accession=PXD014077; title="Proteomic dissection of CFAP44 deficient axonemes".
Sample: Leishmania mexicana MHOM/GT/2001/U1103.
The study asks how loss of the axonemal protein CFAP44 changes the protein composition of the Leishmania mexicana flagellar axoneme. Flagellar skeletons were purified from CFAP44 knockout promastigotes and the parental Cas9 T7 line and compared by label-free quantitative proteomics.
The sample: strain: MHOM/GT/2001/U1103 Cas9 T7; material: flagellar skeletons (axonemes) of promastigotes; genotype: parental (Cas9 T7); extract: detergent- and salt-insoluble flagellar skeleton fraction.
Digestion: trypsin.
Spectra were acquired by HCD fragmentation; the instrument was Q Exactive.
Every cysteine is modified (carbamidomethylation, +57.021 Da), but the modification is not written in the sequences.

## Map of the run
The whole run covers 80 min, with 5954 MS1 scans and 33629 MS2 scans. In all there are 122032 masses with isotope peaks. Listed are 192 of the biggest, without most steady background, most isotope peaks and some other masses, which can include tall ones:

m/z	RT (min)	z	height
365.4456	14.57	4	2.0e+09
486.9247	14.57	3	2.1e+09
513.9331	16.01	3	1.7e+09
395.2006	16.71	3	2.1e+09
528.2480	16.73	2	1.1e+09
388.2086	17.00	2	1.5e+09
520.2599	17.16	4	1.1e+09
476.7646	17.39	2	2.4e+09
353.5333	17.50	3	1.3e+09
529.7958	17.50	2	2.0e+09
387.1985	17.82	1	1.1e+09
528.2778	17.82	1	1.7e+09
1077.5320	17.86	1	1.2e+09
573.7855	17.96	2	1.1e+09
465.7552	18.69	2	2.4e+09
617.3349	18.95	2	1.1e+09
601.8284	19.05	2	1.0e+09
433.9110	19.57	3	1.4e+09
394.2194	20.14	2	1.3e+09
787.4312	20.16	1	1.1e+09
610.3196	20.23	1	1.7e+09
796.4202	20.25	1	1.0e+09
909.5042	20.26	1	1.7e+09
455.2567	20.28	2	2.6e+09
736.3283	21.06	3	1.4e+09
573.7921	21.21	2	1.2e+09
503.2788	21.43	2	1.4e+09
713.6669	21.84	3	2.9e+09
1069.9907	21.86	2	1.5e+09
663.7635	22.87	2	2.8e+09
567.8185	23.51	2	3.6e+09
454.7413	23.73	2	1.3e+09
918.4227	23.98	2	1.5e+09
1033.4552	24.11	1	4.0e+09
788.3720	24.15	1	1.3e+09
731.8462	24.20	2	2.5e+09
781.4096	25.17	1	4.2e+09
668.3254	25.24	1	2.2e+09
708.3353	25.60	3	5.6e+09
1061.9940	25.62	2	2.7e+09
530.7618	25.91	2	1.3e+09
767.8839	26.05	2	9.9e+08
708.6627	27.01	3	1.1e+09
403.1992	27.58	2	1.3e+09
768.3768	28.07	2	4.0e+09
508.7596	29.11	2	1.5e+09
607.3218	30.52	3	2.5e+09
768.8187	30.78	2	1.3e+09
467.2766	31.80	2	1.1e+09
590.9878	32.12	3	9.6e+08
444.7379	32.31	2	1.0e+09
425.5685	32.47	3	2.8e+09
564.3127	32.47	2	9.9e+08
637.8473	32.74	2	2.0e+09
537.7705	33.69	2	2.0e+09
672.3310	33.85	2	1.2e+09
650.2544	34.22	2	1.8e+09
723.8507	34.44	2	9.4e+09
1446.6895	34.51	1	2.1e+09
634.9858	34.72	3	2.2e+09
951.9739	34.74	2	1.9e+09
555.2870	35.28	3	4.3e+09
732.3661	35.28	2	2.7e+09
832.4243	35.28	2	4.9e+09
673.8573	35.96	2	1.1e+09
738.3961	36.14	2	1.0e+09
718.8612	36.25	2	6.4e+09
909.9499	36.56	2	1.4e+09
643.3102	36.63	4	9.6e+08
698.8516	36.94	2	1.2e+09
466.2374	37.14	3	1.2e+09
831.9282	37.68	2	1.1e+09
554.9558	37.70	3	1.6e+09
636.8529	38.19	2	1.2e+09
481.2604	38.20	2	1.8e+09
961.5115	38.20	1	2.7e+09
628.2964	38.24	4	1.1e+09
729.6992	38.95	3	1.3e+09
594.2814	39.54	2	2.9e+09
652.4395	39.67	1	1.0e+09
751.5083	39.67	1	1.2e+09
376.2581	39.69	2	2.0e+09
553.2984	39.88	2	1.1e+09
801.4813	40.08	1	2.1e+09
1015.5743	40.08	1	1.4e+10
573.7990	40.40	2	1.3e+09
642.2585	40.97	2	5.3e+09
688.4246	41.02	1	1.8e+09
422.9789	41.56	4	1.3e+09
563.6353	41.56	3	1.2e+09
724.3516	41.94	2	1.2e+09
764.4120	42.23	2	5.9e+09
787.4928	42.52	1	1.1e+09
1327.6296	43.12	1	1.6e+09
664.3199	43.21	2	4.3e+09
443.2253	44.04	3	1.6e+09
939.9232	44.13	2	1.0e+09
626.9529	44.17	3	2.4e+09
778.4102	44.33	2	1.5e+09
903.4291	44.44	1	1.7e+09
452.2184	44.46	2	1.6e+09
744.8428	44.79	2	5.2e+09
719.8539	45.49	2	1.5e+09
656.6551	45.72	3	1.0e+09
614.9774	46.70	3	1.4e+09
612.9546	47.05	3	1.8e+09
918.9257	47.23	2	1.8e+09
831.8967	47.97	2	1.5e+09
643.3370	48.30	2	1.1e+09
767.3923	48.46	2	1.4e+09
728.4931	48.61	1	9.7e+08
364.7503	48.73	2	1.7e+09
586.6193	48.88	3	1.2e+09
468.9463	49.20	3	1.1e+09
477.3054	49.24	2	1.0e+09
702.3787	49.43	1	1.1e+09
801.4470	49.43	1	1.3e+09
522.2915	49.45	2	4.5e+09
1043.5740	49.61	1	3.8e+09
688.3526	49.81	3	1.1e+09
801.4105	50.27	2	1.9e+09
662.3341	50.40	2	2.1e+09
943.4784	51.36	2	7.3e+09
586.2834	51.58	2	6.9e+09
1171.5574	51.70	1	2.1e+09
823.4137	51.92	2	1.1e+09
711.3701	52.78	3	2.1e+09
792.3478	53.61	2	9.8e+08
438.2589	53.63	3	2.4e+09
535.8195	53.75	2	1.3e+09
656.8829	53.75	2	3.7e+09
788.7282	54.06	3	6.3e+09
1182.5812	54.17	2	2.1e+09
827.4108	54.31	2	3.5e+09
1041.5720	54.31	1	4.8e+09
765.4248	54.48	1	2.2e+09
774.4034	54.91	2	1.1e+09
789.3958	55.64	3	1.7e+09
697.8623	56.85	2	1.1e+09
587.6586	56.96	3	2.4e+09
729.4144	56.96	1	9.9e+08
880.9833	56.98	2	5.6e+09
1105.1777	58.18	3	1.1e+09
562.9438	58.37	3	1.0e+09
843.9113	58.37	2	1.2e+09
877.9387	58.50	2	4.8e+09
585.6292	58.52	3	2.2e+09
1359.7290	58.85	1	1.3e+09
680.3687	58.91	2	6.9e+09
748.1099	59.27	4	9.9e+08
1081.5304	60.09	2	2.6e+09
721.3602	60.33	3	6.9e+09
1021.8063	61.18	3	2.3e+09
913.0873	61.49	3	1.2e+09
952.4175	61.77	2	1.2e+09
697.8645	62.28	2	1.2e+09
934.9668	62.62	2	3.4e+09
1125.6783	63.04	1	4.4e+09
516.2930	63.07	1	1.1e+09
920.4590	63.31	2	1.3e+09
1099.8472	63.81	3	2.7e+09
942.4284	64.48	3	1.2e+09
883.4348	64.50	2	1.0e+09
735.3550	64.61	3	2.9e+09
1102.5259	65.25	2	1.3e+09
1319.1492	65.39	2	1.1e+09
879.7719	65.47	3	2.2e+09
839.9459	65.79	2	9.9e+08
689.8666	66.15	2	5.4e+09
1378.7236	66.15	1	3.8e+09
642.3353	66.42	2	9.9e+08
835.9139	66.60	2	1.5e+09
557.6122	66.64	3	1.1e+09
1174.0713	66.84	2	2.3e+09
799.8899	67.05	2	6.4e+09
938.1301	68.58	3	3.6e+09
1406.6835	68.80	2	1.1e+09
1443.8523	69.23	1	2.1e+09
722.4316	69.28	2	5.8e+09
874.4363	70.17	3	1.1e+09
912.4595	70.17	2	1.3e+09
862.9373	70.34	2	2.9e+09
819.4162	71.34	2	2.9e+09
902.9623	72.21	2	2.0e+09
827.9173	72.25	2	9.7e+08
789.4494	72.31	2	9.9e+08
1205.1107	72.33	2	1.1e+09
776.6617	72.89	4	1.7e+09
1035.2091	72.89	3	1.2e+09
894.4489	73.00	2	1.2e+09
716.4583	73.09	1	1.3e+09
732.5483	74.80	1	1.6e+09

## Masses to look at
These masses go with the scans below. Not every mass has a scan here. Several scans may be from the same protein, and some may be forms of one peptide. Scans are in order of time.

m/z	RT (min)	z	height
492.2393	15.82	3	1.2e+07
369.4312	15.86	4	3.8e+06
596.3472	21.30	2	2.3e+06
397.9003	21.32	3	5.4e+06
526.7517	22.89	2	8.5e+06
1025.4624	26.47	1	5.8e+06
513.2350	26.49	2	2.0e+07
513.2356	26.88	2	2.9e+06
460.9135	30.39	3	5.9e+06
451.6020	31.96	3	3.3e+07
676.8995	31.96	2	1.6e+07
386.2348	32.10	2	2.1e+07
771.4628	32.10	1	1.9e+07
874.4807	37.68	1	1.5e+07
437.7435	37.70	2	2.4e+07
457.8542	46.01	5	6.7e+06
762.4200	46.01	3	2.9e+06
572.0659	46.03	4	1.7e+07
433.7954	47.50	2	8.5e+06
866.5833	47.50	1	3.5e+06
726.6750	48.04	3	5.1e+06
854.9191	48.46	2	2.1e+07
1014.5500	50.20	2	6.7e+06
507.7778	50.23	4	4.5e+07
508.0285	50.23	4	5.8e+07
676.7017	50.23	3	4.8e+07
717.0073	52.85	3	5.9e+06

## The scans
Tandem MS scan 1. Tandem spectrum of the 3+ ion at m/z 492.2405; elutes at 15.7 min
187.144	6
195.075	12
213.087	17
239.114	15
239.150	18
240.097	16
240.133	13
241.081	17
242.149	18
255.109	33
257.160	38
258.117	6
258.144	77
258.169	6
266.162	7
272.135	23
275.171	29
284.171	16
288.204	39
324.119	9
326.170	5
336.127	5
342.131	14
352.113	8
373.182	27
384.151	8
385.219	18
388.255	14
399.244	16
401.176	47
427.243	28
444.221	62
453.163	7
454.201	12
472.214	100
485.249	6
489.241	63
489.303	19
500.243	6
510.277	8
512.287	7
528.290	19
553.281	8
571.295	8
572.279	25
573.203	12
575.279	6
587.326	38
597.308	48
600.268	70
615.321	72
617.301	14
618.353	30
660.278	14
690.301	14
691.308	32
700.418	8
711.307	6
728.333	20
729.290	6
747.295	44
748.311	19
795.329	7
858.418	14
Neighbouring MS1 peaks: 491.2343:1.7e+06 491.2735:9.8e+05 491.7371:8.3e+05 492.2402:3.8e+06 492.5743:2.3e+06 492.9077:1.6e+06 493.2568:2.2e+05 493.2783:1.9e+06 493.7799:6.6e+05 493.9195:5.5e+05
Interpreted peaks: y2 = 284.171; y3 = 385.219; y4 = 500.243; y5 = 660.278; b4 = 427.243; b5 = 528.290; b6 = 615.321; y2-H2O = 266.162; y6-H2O = 729.290; b5-H2O = 510.277; b6-H2O = 597.308; a4 = 399.244; a6 = 587.326
Ranked matches: {"NRGVTSISCDTHK": "near certain"}
Probably co-isolated: DREAQQEETIQK (3+), giving b2 = 272.135; y2 = 275.171; y3 = 388.255; b3 = 401.176; b4 = 472.214; y4 = 489.303; b6 = 728.333

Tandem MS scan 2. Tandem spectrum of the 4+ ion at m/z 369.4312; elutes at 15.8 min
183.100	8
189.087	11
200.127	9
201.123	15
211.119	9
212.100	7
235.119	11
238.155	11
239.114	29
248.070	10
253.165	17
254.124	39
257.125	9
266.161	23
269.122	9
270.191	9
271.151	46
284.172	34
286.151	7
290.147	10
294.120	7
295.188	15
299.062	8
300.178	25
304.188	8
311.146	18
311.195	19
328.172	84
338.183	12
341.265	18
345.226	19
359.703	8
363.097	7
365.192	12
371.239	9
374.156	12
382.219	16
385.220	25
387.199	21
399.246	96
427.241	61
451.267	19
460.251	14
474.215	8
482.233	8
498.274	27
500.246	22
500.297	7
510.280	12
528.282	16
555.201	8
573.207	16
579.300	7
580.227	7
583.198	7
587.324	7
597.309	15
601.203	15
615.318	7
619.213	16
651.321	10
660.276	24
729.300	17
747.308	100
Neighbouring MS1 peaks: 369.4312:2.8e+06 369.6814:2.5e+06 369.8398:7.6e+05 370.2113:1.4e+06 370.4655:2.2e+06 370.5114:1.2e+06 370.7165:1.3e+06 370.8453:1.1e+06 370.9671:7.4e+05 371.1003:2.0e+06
Same neutral mass as scan 1, in a different charge state and at about the same time. Shared peaks include scan 1's b4, b6, y2, y3, y4 and y5.
Interpreted peaks: y2 = 284.172; y3 = 385.220; y4 = 500.246; y5 = 660.276; y6 = 747.308; y6(2+) = 374.156; y8(2+) = 474.215; b2 = 271.151; b3 = 328.172; b4 = 427.241; b6 = 615.318; y2-H2O = 266.161; y4-H2O = 482.233; y6-H2O = 729.300; b2-NH3 = 254.124; b3-NH3 = 311.146; b5-H2O = 510.280; b6-H2O = 597.309; a3 = 300.178; a4 = 399.246; a6 = 587.324; int TS = 189.087; int VT = 201.123; int TH-CO = 211.119; int TH = 239.114; int SC = 248.070; int SCD = 363.097
Ranked matches: {"NRGVTSISCDTHK": "near certain"}

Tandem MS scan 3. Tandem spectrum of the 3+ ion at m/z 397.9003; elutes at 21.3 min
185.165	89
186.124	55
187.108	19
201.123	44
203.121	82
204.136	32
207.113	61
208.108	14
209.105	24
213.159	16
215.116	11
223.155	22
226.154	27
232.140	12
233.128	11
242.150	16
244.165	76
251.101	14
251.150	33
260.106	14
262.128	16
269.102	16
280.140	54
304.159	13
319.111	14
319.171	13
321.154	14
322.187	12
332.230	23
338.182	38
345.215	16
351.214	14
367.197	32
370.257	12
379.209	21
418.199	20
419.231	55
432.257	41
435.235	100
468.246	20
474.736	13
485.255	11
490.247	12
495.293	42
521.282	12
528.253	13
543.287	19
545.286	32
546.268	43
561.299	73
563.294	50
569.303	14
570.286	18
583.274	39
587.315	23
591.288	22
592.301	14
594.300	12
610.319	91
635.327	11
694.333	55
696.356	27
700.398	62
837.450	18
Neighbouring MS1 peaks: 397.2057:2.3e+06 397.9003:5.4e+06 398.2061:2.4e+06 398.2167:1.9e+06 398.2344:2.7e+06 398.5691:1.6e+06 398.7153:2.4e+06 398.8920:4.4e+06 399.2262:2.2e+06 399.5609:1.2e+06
Interpreted peaks: y2 = 244.165; y3 = 345.215; y5 = 587.315; y6 = 700.398; y7 = 837.450; y7(2+) = 419.231; b2 = 213.159; y2-H2O = 226.154; y5-H2O = 569.303; y5-NH3 = 570.286; a2 = 185.165
Ranked matches: {"IVAAHLQNTPK": "near certain"}

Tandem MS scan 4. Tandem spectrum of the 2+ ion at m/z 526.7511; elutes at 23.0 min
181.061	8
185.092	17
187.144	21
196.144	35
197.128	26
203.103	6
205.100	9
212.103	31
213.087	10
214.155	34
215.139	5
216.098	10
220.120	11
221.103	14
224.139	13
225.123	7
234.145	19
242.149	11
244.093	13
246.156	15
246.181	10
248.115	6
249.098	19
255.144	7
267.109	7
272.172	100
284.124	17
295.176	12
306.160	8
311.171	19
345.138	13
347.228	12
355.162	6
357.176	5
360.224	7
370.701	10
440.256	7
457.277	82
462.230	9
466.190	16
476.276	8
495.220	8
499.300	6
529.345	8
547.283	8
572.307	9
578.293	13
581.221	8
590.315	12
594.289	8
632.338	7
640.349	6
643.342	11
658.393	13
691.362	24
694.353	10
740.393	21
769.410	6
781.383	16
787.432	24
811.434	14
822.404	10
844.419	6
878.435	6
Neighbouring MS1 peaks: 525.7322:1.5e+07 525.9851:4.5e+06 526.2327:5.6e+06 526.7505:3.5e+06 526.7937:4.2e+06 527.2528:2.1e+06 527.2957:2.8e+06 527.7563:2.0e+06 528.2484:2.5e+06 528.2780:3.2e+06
Interpreted peaks: y2 = 234.145; y3 = 347.228; y4 = 476.276; y5 = 590.315; y6 = 691.362; y7 = 822.404; y8(2+) = 462.230; y5-H2O = 572.307; b2-H2O = 213.087; a2 = 203.103
Ranked matches: {"ETMTNELSK": "very likely"}
Probably co-isolated: QIAPADPNVK (2+), giving b2 = 242.149; y2 = 246.181; y3 = 360.224; y4 = 457.277; y6 = 643.342; y7 = 740.393; y8 = 811.434

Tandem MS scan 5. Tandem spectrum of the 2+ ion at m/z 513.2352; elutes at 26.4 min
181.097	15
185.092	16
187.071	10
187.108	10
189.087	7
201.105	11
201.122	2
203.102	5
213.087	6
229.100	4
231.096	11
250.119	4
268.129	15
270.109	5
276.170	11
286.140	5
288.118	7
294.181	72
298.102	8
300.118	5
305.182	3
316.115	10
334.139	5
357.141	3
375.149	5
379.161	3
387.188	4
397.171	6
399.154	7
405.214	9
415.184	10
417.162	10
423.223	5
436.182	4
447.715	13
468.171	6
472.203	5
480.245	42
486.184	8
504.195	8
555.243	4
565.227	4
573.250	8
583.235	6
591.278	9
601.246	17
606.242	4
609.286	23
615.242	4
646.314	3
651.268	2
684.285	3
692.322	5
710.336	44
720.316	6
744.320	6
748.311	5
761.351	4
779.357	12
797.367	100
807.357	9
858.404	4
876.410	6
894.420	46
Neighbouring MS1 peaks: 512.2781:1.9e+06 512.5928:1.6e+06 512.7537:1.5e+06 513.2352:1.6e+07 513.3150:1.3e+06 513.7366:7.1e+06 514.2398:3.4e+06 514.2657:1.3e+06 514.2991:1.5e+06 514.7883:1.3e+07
Interpreted peaks: y2 = 294.181; y3 = 423.223; y4 = 480.245; y5 = 609.286; y6 = 710.336; y7 = 797.367; y8 = 894.420; y8(2+) = 447.715; b2 = 229.100; y2-H2O = 276.170; y3-H2O = 405.214; y5-H2O = 591.278; y6-H2O = 692.322; y7-H2O = 779.357; y8-H2O = 876.410; a2 = 201.105; int PS = 185.092; int EG = 187.071; int ST = 189.087; int TE-CO = 203.102; int TE-H2O = 213.087; int TE = 231.096; int PST-H2O = 268.129; int TEG-H2O = 270.109; int PST = 286.140; int TEG = 288.118; int EGE-H2O = 298.102; int EGE = 316.115; int GEF = 334.139; int STEG = 375.149; int PSTE = 415.184; int TEGE = 417.162; int PSTEG = 472.203; int PSTEGE = 601.246
Ranked matches: {"MPSTEGEFK": "near certain"}

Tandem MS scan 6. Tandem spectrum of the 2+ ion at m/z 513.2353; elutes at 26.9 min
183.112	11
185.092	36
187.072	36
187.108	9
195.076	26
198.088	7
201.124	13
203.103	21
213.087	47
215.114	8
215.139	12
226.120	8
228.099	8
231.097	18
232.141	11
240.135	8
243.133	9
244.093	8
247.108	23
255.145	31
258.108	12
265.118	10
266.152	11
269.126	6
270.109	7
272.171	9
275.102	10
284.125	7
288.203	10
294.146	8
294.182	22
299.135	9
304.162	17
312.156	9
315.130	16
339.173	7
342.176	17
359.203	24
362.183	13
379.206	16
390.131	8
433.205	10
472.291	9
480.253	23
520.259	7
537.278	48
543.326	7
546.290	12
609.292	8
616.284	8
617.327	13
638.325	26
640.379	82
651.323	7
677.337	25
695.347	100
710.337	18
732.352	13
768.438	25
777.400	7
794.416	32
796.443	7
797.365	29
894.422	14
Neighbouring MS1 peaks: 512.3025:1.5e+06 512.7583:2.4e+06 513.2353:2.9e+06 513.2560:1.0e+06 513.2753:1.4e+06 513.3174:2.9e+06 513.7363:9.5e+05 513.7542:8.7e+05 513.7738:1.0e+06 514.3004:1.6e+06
Same precursor as scan 5 and at about the same time. The peaks in common include that scan's y2, y4, y5, y6, y7 and y8.
Interpreted peaks: y2 = 294.182; y4 = 480.253; y5 = 609.292; y6 = 710.337; y7 = 797.365; y8 = 894.422
Ranked matches: {"MPSTEGEFK": "very likely"}
Probably co-isolated: ETVGTGTFGR (2+), giving b2 = 231.097; y2 = 232.141; y5 = 537.278; y6 = 638.325; y7 = 695.347; y8 = 794.416

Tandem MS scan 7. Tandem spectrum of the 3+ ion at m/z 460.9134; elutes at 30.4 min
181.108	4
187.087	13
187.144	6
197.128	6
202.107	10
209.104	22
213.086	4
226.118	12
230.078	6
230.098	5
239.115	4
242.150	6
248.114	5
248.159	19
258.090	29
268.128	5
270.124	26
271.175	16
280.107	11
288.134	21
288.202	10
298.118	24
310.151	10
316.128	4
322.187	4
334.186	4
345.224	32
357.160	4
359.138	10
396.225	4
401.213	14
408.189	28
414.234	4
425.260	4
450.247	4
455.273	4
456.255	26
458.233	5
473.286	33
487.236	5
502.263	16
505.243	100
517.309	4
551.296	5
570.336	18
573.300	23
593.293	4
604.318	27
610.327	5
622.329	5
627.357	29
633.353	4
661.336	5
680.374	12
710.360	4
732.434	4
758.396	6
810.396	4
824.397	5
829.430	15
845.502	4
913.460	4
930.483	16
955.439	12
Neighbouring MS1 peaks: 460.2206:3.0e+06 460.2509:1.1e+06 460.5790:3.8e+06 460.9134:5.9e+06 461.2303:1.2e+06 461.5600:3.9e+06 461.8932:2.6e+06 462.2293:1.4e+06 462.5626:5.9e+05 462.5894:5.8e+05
Interpreted peaks: y2 = 288.202; y3 = 345.224; y4 = 473.286; y5 = 570.336; y6 = 627.357; y7 = 758.396; y8 = 829.430; y9 = 930.483; b3 = 242.150; b5 = 450.247; b6 = 551.296; b7 = 622.329; b9 = 810.396; y2-NH3 = 271.175; y4-H2O = 455.273; y4-NH3 = 456.255; y6-NH3 = 610.327; y9-NH3 = 913.460; b7-H2O = 604.318; int AHT = 310.151; int IAH = 322.187; int AMGP = 357.160; int PQGL = 396.225
Ranked matches: {"AGIAHTAMGPQGLR via the M+1 peak": "near certain"}

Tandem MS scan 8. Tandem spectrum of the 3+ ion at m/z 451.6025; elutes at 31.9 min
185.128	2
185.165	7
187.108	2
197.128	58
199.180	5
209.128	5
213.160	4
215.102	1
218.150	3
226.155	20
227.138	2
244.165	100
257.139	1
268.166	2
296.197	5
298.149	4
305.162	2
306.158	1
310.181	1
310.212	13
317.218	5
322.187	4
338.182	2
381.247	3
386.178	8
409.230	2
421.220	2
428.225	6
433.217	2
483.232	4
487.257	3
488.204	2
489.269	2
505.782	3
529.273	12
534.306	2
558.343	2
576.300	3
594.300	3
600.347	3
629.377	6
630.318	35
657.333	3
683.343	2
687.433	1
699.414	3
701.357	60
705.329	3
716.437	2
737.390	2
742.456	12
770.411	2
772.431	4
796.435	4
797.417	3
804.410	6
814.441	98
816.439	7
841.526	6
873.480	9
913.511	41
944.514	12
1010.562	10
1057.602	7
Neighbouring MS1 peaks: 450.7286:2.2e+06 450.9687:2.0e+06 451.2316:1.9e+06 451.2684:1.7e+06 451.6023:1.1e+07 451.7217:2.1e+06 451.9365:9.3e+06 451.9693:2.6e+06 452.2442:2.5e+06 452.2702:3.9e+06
Interpreted peaks: y2 = 244.165; y7 = 772.431; y8 = 873.480; y9 = 944.514; y10 = 1057.602; b2 = 197.128; b3 = 296.197; y2-H2O = 226.155; y2-NH3 = 227.138; int PVL = 310.212; int PVLA = 381.247; int GRVD = 428.225
Ranked matches: {"VPVLATTGRVDPK": "very likely"}

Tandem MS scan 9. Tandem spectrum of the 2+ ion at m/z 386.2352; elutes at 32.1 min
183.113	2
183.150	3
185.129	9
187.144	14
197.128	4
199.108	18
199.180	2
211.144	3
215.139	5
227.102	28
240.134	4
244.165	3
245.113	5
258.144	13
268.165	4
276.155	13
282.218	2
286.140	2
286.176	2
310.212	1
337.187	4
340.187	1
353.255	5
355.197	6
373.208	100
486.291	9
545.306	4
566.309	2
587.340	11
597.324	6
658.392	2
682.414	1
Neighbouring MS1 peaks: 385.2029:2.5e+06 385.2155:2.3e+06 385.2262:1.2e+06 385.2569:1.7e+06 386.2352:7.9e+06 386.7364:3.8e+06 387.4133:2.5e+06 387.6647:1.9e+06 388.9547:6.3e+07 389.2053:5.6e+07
Interpreted peaks: y2 = 276.155; y3 = 373.208; y4 = 486.291; y5 = 587.340; b2 = 185.129; b3 = 286.176; y2-H2O = 258.144; y3-H2O = 355.197; y6-H2O = 682.414; b3-H2O = 268.165; int LP-CO = 183.150; int LT-CO = 187.144; int LT-H2O = 197.128; int PE-CO = 199.108; int LP = 211.144; int LT = 215.139; int PE = 227.102; int LPE = 340.187
Ranked matches: {"ALTLPEK": "near certain"}

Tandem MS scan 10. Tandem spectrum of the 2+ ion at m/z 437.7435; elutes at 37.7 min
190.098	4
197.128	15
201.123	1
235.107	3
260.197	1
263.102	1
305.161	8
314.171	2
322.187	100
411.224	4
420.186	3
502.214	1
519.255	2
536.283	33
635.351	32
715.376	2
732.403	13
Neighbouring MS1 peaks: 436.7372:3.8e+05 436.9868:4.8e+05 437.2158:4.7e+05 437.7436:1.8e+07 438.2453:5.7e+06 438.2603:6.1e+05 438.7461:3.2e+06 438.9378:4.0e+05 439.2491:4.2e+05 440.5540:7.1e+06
Interpreted peaks: y2 = 322.187; y4 = 536.283; y5 = 635.351; y6 = 732.403; y2-NH3 = 305.161; y3-NH3 = 420.186; y4-NH3 = 519.255; y6-NH3 = 715.376; int PV = 197.128; int DF-CO = 235.107; int DF = 263.102; int VVD = 314.171; int PVVD = 411.224
Ranked matches: {"AAPVVDFR": "near certain"}

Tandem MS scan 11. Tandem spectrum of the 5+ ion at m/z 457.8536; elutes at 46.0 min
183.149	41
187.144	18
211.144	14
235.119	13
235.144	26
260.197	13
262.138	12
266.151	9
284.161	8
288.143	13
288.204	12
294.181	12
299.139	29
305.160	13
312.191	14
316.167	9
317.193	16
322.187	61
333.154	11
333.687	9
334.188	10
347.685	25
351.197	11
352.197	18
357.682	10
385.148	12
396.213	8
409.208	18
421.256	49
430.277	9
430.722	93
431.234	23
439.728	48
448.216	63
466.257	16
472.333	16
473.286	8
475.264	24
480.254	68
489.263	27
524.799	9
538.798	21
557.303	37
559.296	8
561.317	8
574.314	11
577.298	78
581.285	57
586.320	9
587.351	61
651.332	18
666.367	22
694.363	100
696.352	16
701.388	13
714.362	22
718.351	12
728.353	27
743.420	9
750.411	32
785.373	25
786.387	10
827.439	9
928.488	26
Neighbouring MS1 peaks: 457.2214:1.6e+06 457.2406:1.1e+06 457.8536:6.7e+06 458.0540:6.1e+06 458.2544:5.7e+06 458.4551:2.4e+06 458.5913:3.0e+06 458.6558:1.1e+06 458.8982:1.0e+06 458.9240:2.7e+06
Interpreted peaks: y2 = 262.138; y3 = 409.208; y5 = 577.298; y6 = 714.362; y6(2+) = 357.682; y7 = 827.439; y8 = 928.488; b5 = 557.303; b6 = 694.363; b6(2+) = 347.685; b7(2+) = 396.213; b8(2+) = 439.728; b9(2+) = 489.263; b10(2+) = 538.798; b11(2+) = 574.314; y6-H2O = 696.352; b8-H2O(2+) = 430.722; a6 = 666.367; int PI-CO = 183.149; int PI = 211.144; int HP = 235.119; int PSV-H2O = 266.151; int PSV = 284.161; int PIT-H2O = 294.181; int PIT = 312.191; int PAF = 316.167; int TIH-H2O = 334.188; int TIH = 352.197
Ranked matches: {"TRGIEHPSVVAPITIHPAFDK": "near certain"}
Probably co-isolated: QGFCVFR (2+), giving y2 = 322.187; b3 = 333.154; y3 = 421.256; y4 = 581.285; y5 = 728.353; y6 = 785.373

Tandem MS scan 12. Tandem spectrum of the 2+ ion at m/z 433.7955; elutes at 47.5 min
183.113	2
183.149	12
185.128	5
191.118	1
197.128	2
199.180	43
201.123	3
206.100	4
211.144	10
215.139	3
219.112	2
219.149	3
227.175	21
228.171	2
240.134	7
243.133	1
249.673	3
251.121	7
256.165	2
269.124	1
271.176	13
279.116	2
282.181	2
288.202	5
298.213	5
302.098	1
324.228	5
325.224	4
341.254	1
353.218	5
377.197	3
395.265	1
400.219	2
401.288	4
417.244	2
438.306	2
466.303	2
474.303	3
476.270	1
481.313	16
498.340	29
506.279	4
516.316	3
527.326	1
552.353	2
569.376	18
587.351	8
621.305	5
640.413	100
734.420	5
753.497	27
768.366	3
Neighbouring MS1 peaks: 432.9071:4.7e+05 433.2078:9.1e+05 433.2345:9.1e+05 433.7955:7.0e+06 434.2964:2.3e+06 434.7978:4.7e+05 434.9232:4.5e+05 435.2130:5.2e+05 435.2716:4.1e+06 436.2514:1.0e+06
Interpreted peaks: y2 = 288.202; y3 = 401.288; y4 = 498.340; y4(2+) = 249.673; y5 = 569.376; y6 = 640.413; y7 = 753.497; b2 = 227.175; b3 = 298.213; b5 = 466.303; y2-NH3 = 271.176; y4-NH3 = 481.313; y5-NH3 = 552.353; a2 = 199.180; a5 = 438.306; int PI-CO = 183.149; int LA = 185.128; int PI = 211.144; int AAP = 240.134; int LAA = 256.165; int API = 282.181; int PII = 324.228; int LAAP = 353.218; int APII = 395.265
Ranked matches: {"ILAAPIIR": "near certain"}

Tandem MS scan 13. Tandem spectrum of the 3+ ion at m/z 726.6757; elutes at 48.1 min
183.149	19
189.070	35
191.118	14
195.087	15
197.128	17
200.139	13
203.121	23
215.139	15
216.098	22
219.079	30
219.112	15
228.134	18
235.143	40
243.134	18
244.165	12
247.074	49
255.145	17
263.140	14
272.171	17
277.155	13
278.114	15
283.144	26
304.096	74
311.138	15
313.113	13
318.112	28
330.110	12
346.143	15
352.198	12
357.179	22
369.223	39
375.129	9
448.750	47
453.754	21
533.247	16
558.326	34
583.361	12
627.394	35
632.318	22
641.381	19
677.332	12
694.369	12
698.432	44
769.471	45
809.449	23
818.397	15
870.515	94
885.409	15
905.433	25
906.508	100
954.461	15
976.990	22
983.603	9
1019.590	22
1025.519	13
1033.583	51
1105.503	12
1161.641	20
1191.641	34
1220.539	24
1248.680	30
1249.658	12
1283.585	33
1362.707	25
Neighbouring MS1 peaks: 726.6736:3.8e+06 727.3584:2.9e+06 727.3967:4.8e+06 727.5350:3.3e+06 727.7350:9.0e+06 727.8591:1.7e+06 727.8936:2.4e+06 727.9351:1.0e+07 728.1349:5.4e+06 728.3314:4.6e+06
Interpreted peaks: y6 = 627.394; y7 = 698.432; y8 = 769.471; y9 = 870.515; y10 = 1033.583; y11 = 1161.641; y12 = 1248.680; y13 = 1362.707; b2 = 189.070; b3 = 304.096; int DMA = 318.112
Ranked matches: {"GMDMAFYNSQYTAAGGRPIK": "near certain"}

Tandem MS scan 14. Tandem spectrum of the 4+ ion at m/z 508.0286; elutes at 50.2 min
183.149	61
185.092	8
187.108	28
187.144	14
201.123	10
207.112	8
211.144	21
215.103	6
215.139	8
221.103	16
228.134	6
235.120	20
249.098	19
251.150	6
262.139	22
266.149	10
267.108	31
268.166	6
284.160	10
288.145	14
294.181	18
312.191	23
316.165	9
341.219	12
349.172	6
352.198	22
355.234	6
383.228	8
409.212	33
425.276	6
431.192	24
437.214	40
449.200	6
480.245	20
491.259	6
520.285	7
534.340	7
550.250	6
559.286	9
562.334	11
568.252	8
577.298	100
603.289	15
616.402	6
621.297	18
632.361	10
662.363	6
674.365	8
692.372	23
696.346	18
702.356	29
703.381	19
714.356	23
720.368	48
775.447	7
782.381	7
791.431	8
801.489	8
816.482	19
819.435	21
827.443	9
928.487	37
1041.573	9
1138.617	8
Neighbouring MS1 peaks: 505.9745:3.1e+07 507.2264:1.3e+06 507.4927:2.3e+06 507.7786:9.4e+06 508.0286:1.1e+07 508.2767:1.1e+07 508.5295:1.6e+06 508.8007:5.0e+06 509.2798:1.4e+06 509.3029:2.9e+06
Interpreted peaks: y2 = 262.139; y3 = 409.212; y4 = 480.245; y5 = 577.298; y6 = 714.356; y7 = 827.443; y8 = 928.487; y9 = 1041.573; y10 = 1138.617; b4 = 437.214; b6 = 621.297; b7 = 720.368; b8 = 819.435; y5-H2O = 559.286; y6-H2O = 696.346; y6-NH3(2+) = 349.172; b6-H2O = 603.289; b7-H2O = 702.356; a7 = 692.372; int PI-CO = 183.149; int PS = 185.092; int SV = 187.108; int IT-CO = 187.144; int PI = 211.144; int IT = 215.139; int HP = 235.120; int EH-H2O = 249.098; int IH = 251.150; int PSV-H2O = 266.149; int EH = 267.108; int VAP = 268.166; int PSV = 284.160; int PIT-H2O = 294.181; int PIT = 312.191; int PAF = 316.165; int TIH = 352.198; int PSVV = 383.228; int PITI = 425.276; int PAFD = 431.192; int PITIH = 562.334
Ranked matches: {"GIEHPSVVAPITIHPAFDK via the M+1 peak": "near certain"}

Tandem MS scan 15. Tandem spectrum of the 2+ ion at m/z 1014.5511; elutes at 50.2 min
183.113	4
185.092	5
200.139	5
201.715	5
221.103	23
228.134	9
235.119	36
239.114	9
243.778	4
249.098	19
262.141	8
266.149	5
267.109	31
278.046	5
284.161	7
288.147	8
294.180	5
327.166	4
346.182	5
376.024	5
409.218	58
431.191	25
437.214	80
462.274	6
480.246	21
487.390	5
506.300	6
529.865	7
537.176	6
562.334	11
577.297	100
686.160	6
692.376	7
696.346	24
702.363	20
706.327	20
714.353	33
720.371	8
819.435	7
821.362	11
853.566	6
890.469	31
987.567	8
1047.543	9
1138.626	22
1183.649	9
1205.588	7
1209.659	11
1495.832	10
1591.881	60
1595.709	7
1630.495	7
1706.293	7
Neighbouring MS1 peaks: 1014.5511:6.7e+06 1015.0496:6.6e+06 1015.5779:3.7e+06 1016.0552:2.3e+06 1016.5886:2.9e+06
Relative to scan 11, the neutral mass is about 257.14 Da lighter. The peaks in common include scan 11's y2, y5 and y6. Shifted by that mass: scan 11's b6 to 437.214 (b4 here).
Interpreted peaks: y2 = 262.141; y4 = 480.246; y5 = 577.297; y6 = 714.353; y10 = 1138.626; y11 = 1209.659; y15 = 1591.881; b4 = 437.214; b7 = 720.371; b8 = 819.435; b9 = 890.469; y6-H2O = 696.346; b7-H2O = 702.363; b12-H2O = 1183.649; a4 = 409.218; a7 = 692.376; int PS = 185.092; int HP = 235.119; int EH-CO = 239.114; int EH-H2O = 249.098; int PSV-H2O = 266.149; int EH = 267.109; int PSV = 284.161; int PAFD = 431.191; int PITIH = 562.334
Ranked matches: {"GIEHPSVVAPITIHPAFDK": "very likely"}

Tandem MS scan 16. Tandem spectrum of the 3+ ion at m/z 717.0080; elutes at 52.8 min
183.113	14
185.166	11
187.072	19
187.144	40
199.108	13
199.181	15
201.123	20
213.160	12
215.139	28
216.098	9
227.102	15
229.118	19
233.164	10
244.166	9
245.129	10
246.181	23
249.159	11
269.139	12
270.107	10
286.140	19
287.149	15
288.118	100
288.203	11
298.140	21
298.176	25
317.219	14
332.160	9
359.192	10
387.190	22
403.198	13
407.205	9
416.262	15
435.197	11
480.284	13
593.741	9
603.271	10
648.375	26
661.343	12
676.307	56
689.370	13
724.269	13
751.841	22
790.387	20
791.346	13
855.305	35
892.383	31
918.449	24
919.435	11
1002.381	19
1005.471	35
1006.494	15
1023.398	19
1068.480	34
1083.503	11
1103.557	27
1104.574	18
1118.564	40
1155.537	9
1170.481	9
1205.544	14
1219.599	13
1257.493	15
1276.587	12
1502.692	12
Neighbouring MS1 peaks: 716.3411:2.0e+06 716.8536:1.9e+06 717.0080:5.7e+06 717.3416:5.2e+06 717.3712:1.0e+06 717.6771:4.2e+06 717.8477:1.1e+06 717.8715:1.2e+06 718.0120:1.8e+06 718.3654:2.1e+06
Interpreted peaks: y2 = 246.181; y3 = 317.219; y4 = 480.284; y6 = 648.375; y9 = 1068.480; y10 = 1205.544; y10(2+) = 603.271; y11 = 1276.587; y13 = 1502.692; y13(2+) = 751.841; b3 = 288.118; b4 = 387.190; b3-H2O = 270.107; a4 = 359.192; int GEV = 286.140; int PEA = 298.140; int PAY = 332.160; int PAYA = 403.198; int PEAH = 435.197; int PEAHCE = 724.269
Ranked matches: {"TGEVLFPEAHCEMPAYAVK": "near certain"}

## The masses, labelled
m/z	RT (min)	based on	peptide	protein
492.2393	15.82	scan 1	NRGVTSISCDTHK	sphinganine-1-phosphate aldolase (E9B108)
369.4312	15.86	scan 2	NRGVTSISCDTHK	sphinganine-1-phosphate aldolase (E9B108)
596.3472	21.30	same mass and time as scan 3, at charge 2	IVAAHLQNTPK	Succinyl-diaminopimelate desuccinylase-like protein (E9B201)
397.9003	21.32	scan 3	IVAAHLQNTPK	Succinyl-diaminopimelate desuccinylase-like protein (E9B201)
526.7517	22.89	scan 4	ETMTNELSK	sphinganine-1-phosphate aldolase (E9B108)
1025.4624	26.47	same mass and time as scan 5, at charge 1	MPSTEGEFK	sphinganine-1-phosphate aldolase (E9B108)
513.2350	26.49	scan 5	MPSTEGEFK	sphinganine-1-phosphate aldolase (E9B108)
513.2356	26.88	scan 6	MPSTEGEFK	sphinganine-1-phosphate aldolase (E9B108)
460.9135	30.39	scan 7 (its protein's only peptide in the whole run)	AGIAHTAMGPQGLR via the M+1 peak	adenylate cyclase (E9AQY1) (rests on one peptide)
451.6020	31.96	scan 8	VPVLATTGRVDPK	sphinganine-1-phosphate aldolase (E9B108)
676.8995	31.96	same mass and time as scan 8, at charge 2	VPVLATTGRVDPK	sphinganine-1-phosphate aldolase (E9B108)
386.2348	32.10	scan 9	ALTLPEK	sphinganine-1-phosphate aldolase (E9B108)
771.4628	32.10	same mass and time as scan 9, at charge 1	ALTLPEK	sphinganine-1-phosphate aldolase (E9B108)
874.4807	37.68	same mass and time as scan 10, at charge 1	AAPVVDFR	sphinganine-1-phosphate aldolase (E9B108)
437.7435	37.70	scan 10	AAPVVDFR	sphinganine-1-phosphate aldolase (E9B108)
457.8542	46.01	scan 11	TRGIEHPSVVAPITIHPAFDK	sphinganine-1-phosphate aldolase (E9B108)
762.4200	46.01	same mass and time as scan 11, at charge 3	TRGIEHPSVVAPITIHPAFDK	sphinganine-1-phosphate aldolase (E9B108)
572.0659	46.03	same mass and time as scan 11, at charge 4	TRGIEHPSVVAPITIHPAFDK	sphinganine-1-phosphate aldolase (E9B108)
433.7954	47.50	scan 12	ILAAPIIR	sphinganine-1-phosphate aldolase (E9B108)
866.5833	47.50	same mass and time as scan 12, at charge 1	ILAAPIIR	sphinganine-1-phosphate aldolase (E9B108)
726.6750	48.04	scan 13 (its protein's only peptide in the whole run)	GMDMAFYNSQYTAAGGRPIK	adenylate cyclase (E9AQY1) (rests on one peptide)
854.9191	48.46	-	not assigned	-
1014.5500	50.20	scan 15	GIEHPSVVAPITIHPAFDK	sphinganine-1-phosphate aldolase (E9B108)
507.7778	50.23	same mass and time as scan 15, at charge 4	GIEHPSVVAPITIHPAFDK	sphinganine-1-phosphate aldolase (E9B108)
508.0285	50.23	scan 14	GIEHPSVVAPITIHPAFDK via the M+1 peak	sphinganine-1-phosphate aldolase (E9B108)
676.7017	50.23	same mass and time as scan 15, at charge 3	GIEHPSVVAPITIHPAFDK	sphinganine-1-phosphate aldolase (E9B108)
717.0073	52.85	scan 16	TGEVLFPEAHCEMPAYAVK	Succinyl-diaminopimelate desuccinylase-like protein (E9B201)

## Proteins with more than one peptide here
- Scans 1, 2, 4, 5, 6, 8, 9, 10, 11, 12, 14 and 15: 9 peptides of sphinganine-1-phosphate aldolase (LMXM_29_2350, E9B108). These scans cover residues 57-64, 76-91, 203-223, 235-247, 309-329 and 404-412 of its 537 residues.
- Scans 3 and 16: 2 peptides of Succinyl-diaminopimelate desuccinylase-like protein (LMXM_30_2020, E9B201). These scans cover residues 253-271 and 461-471 of its 471 residues.
- Scans 7 and 13: 2 peptides of adenylate cyclase (LMXM_17_0191, E9AQY1). These scans cover residues 85-104 and 1109-1122 of its 1392 residues.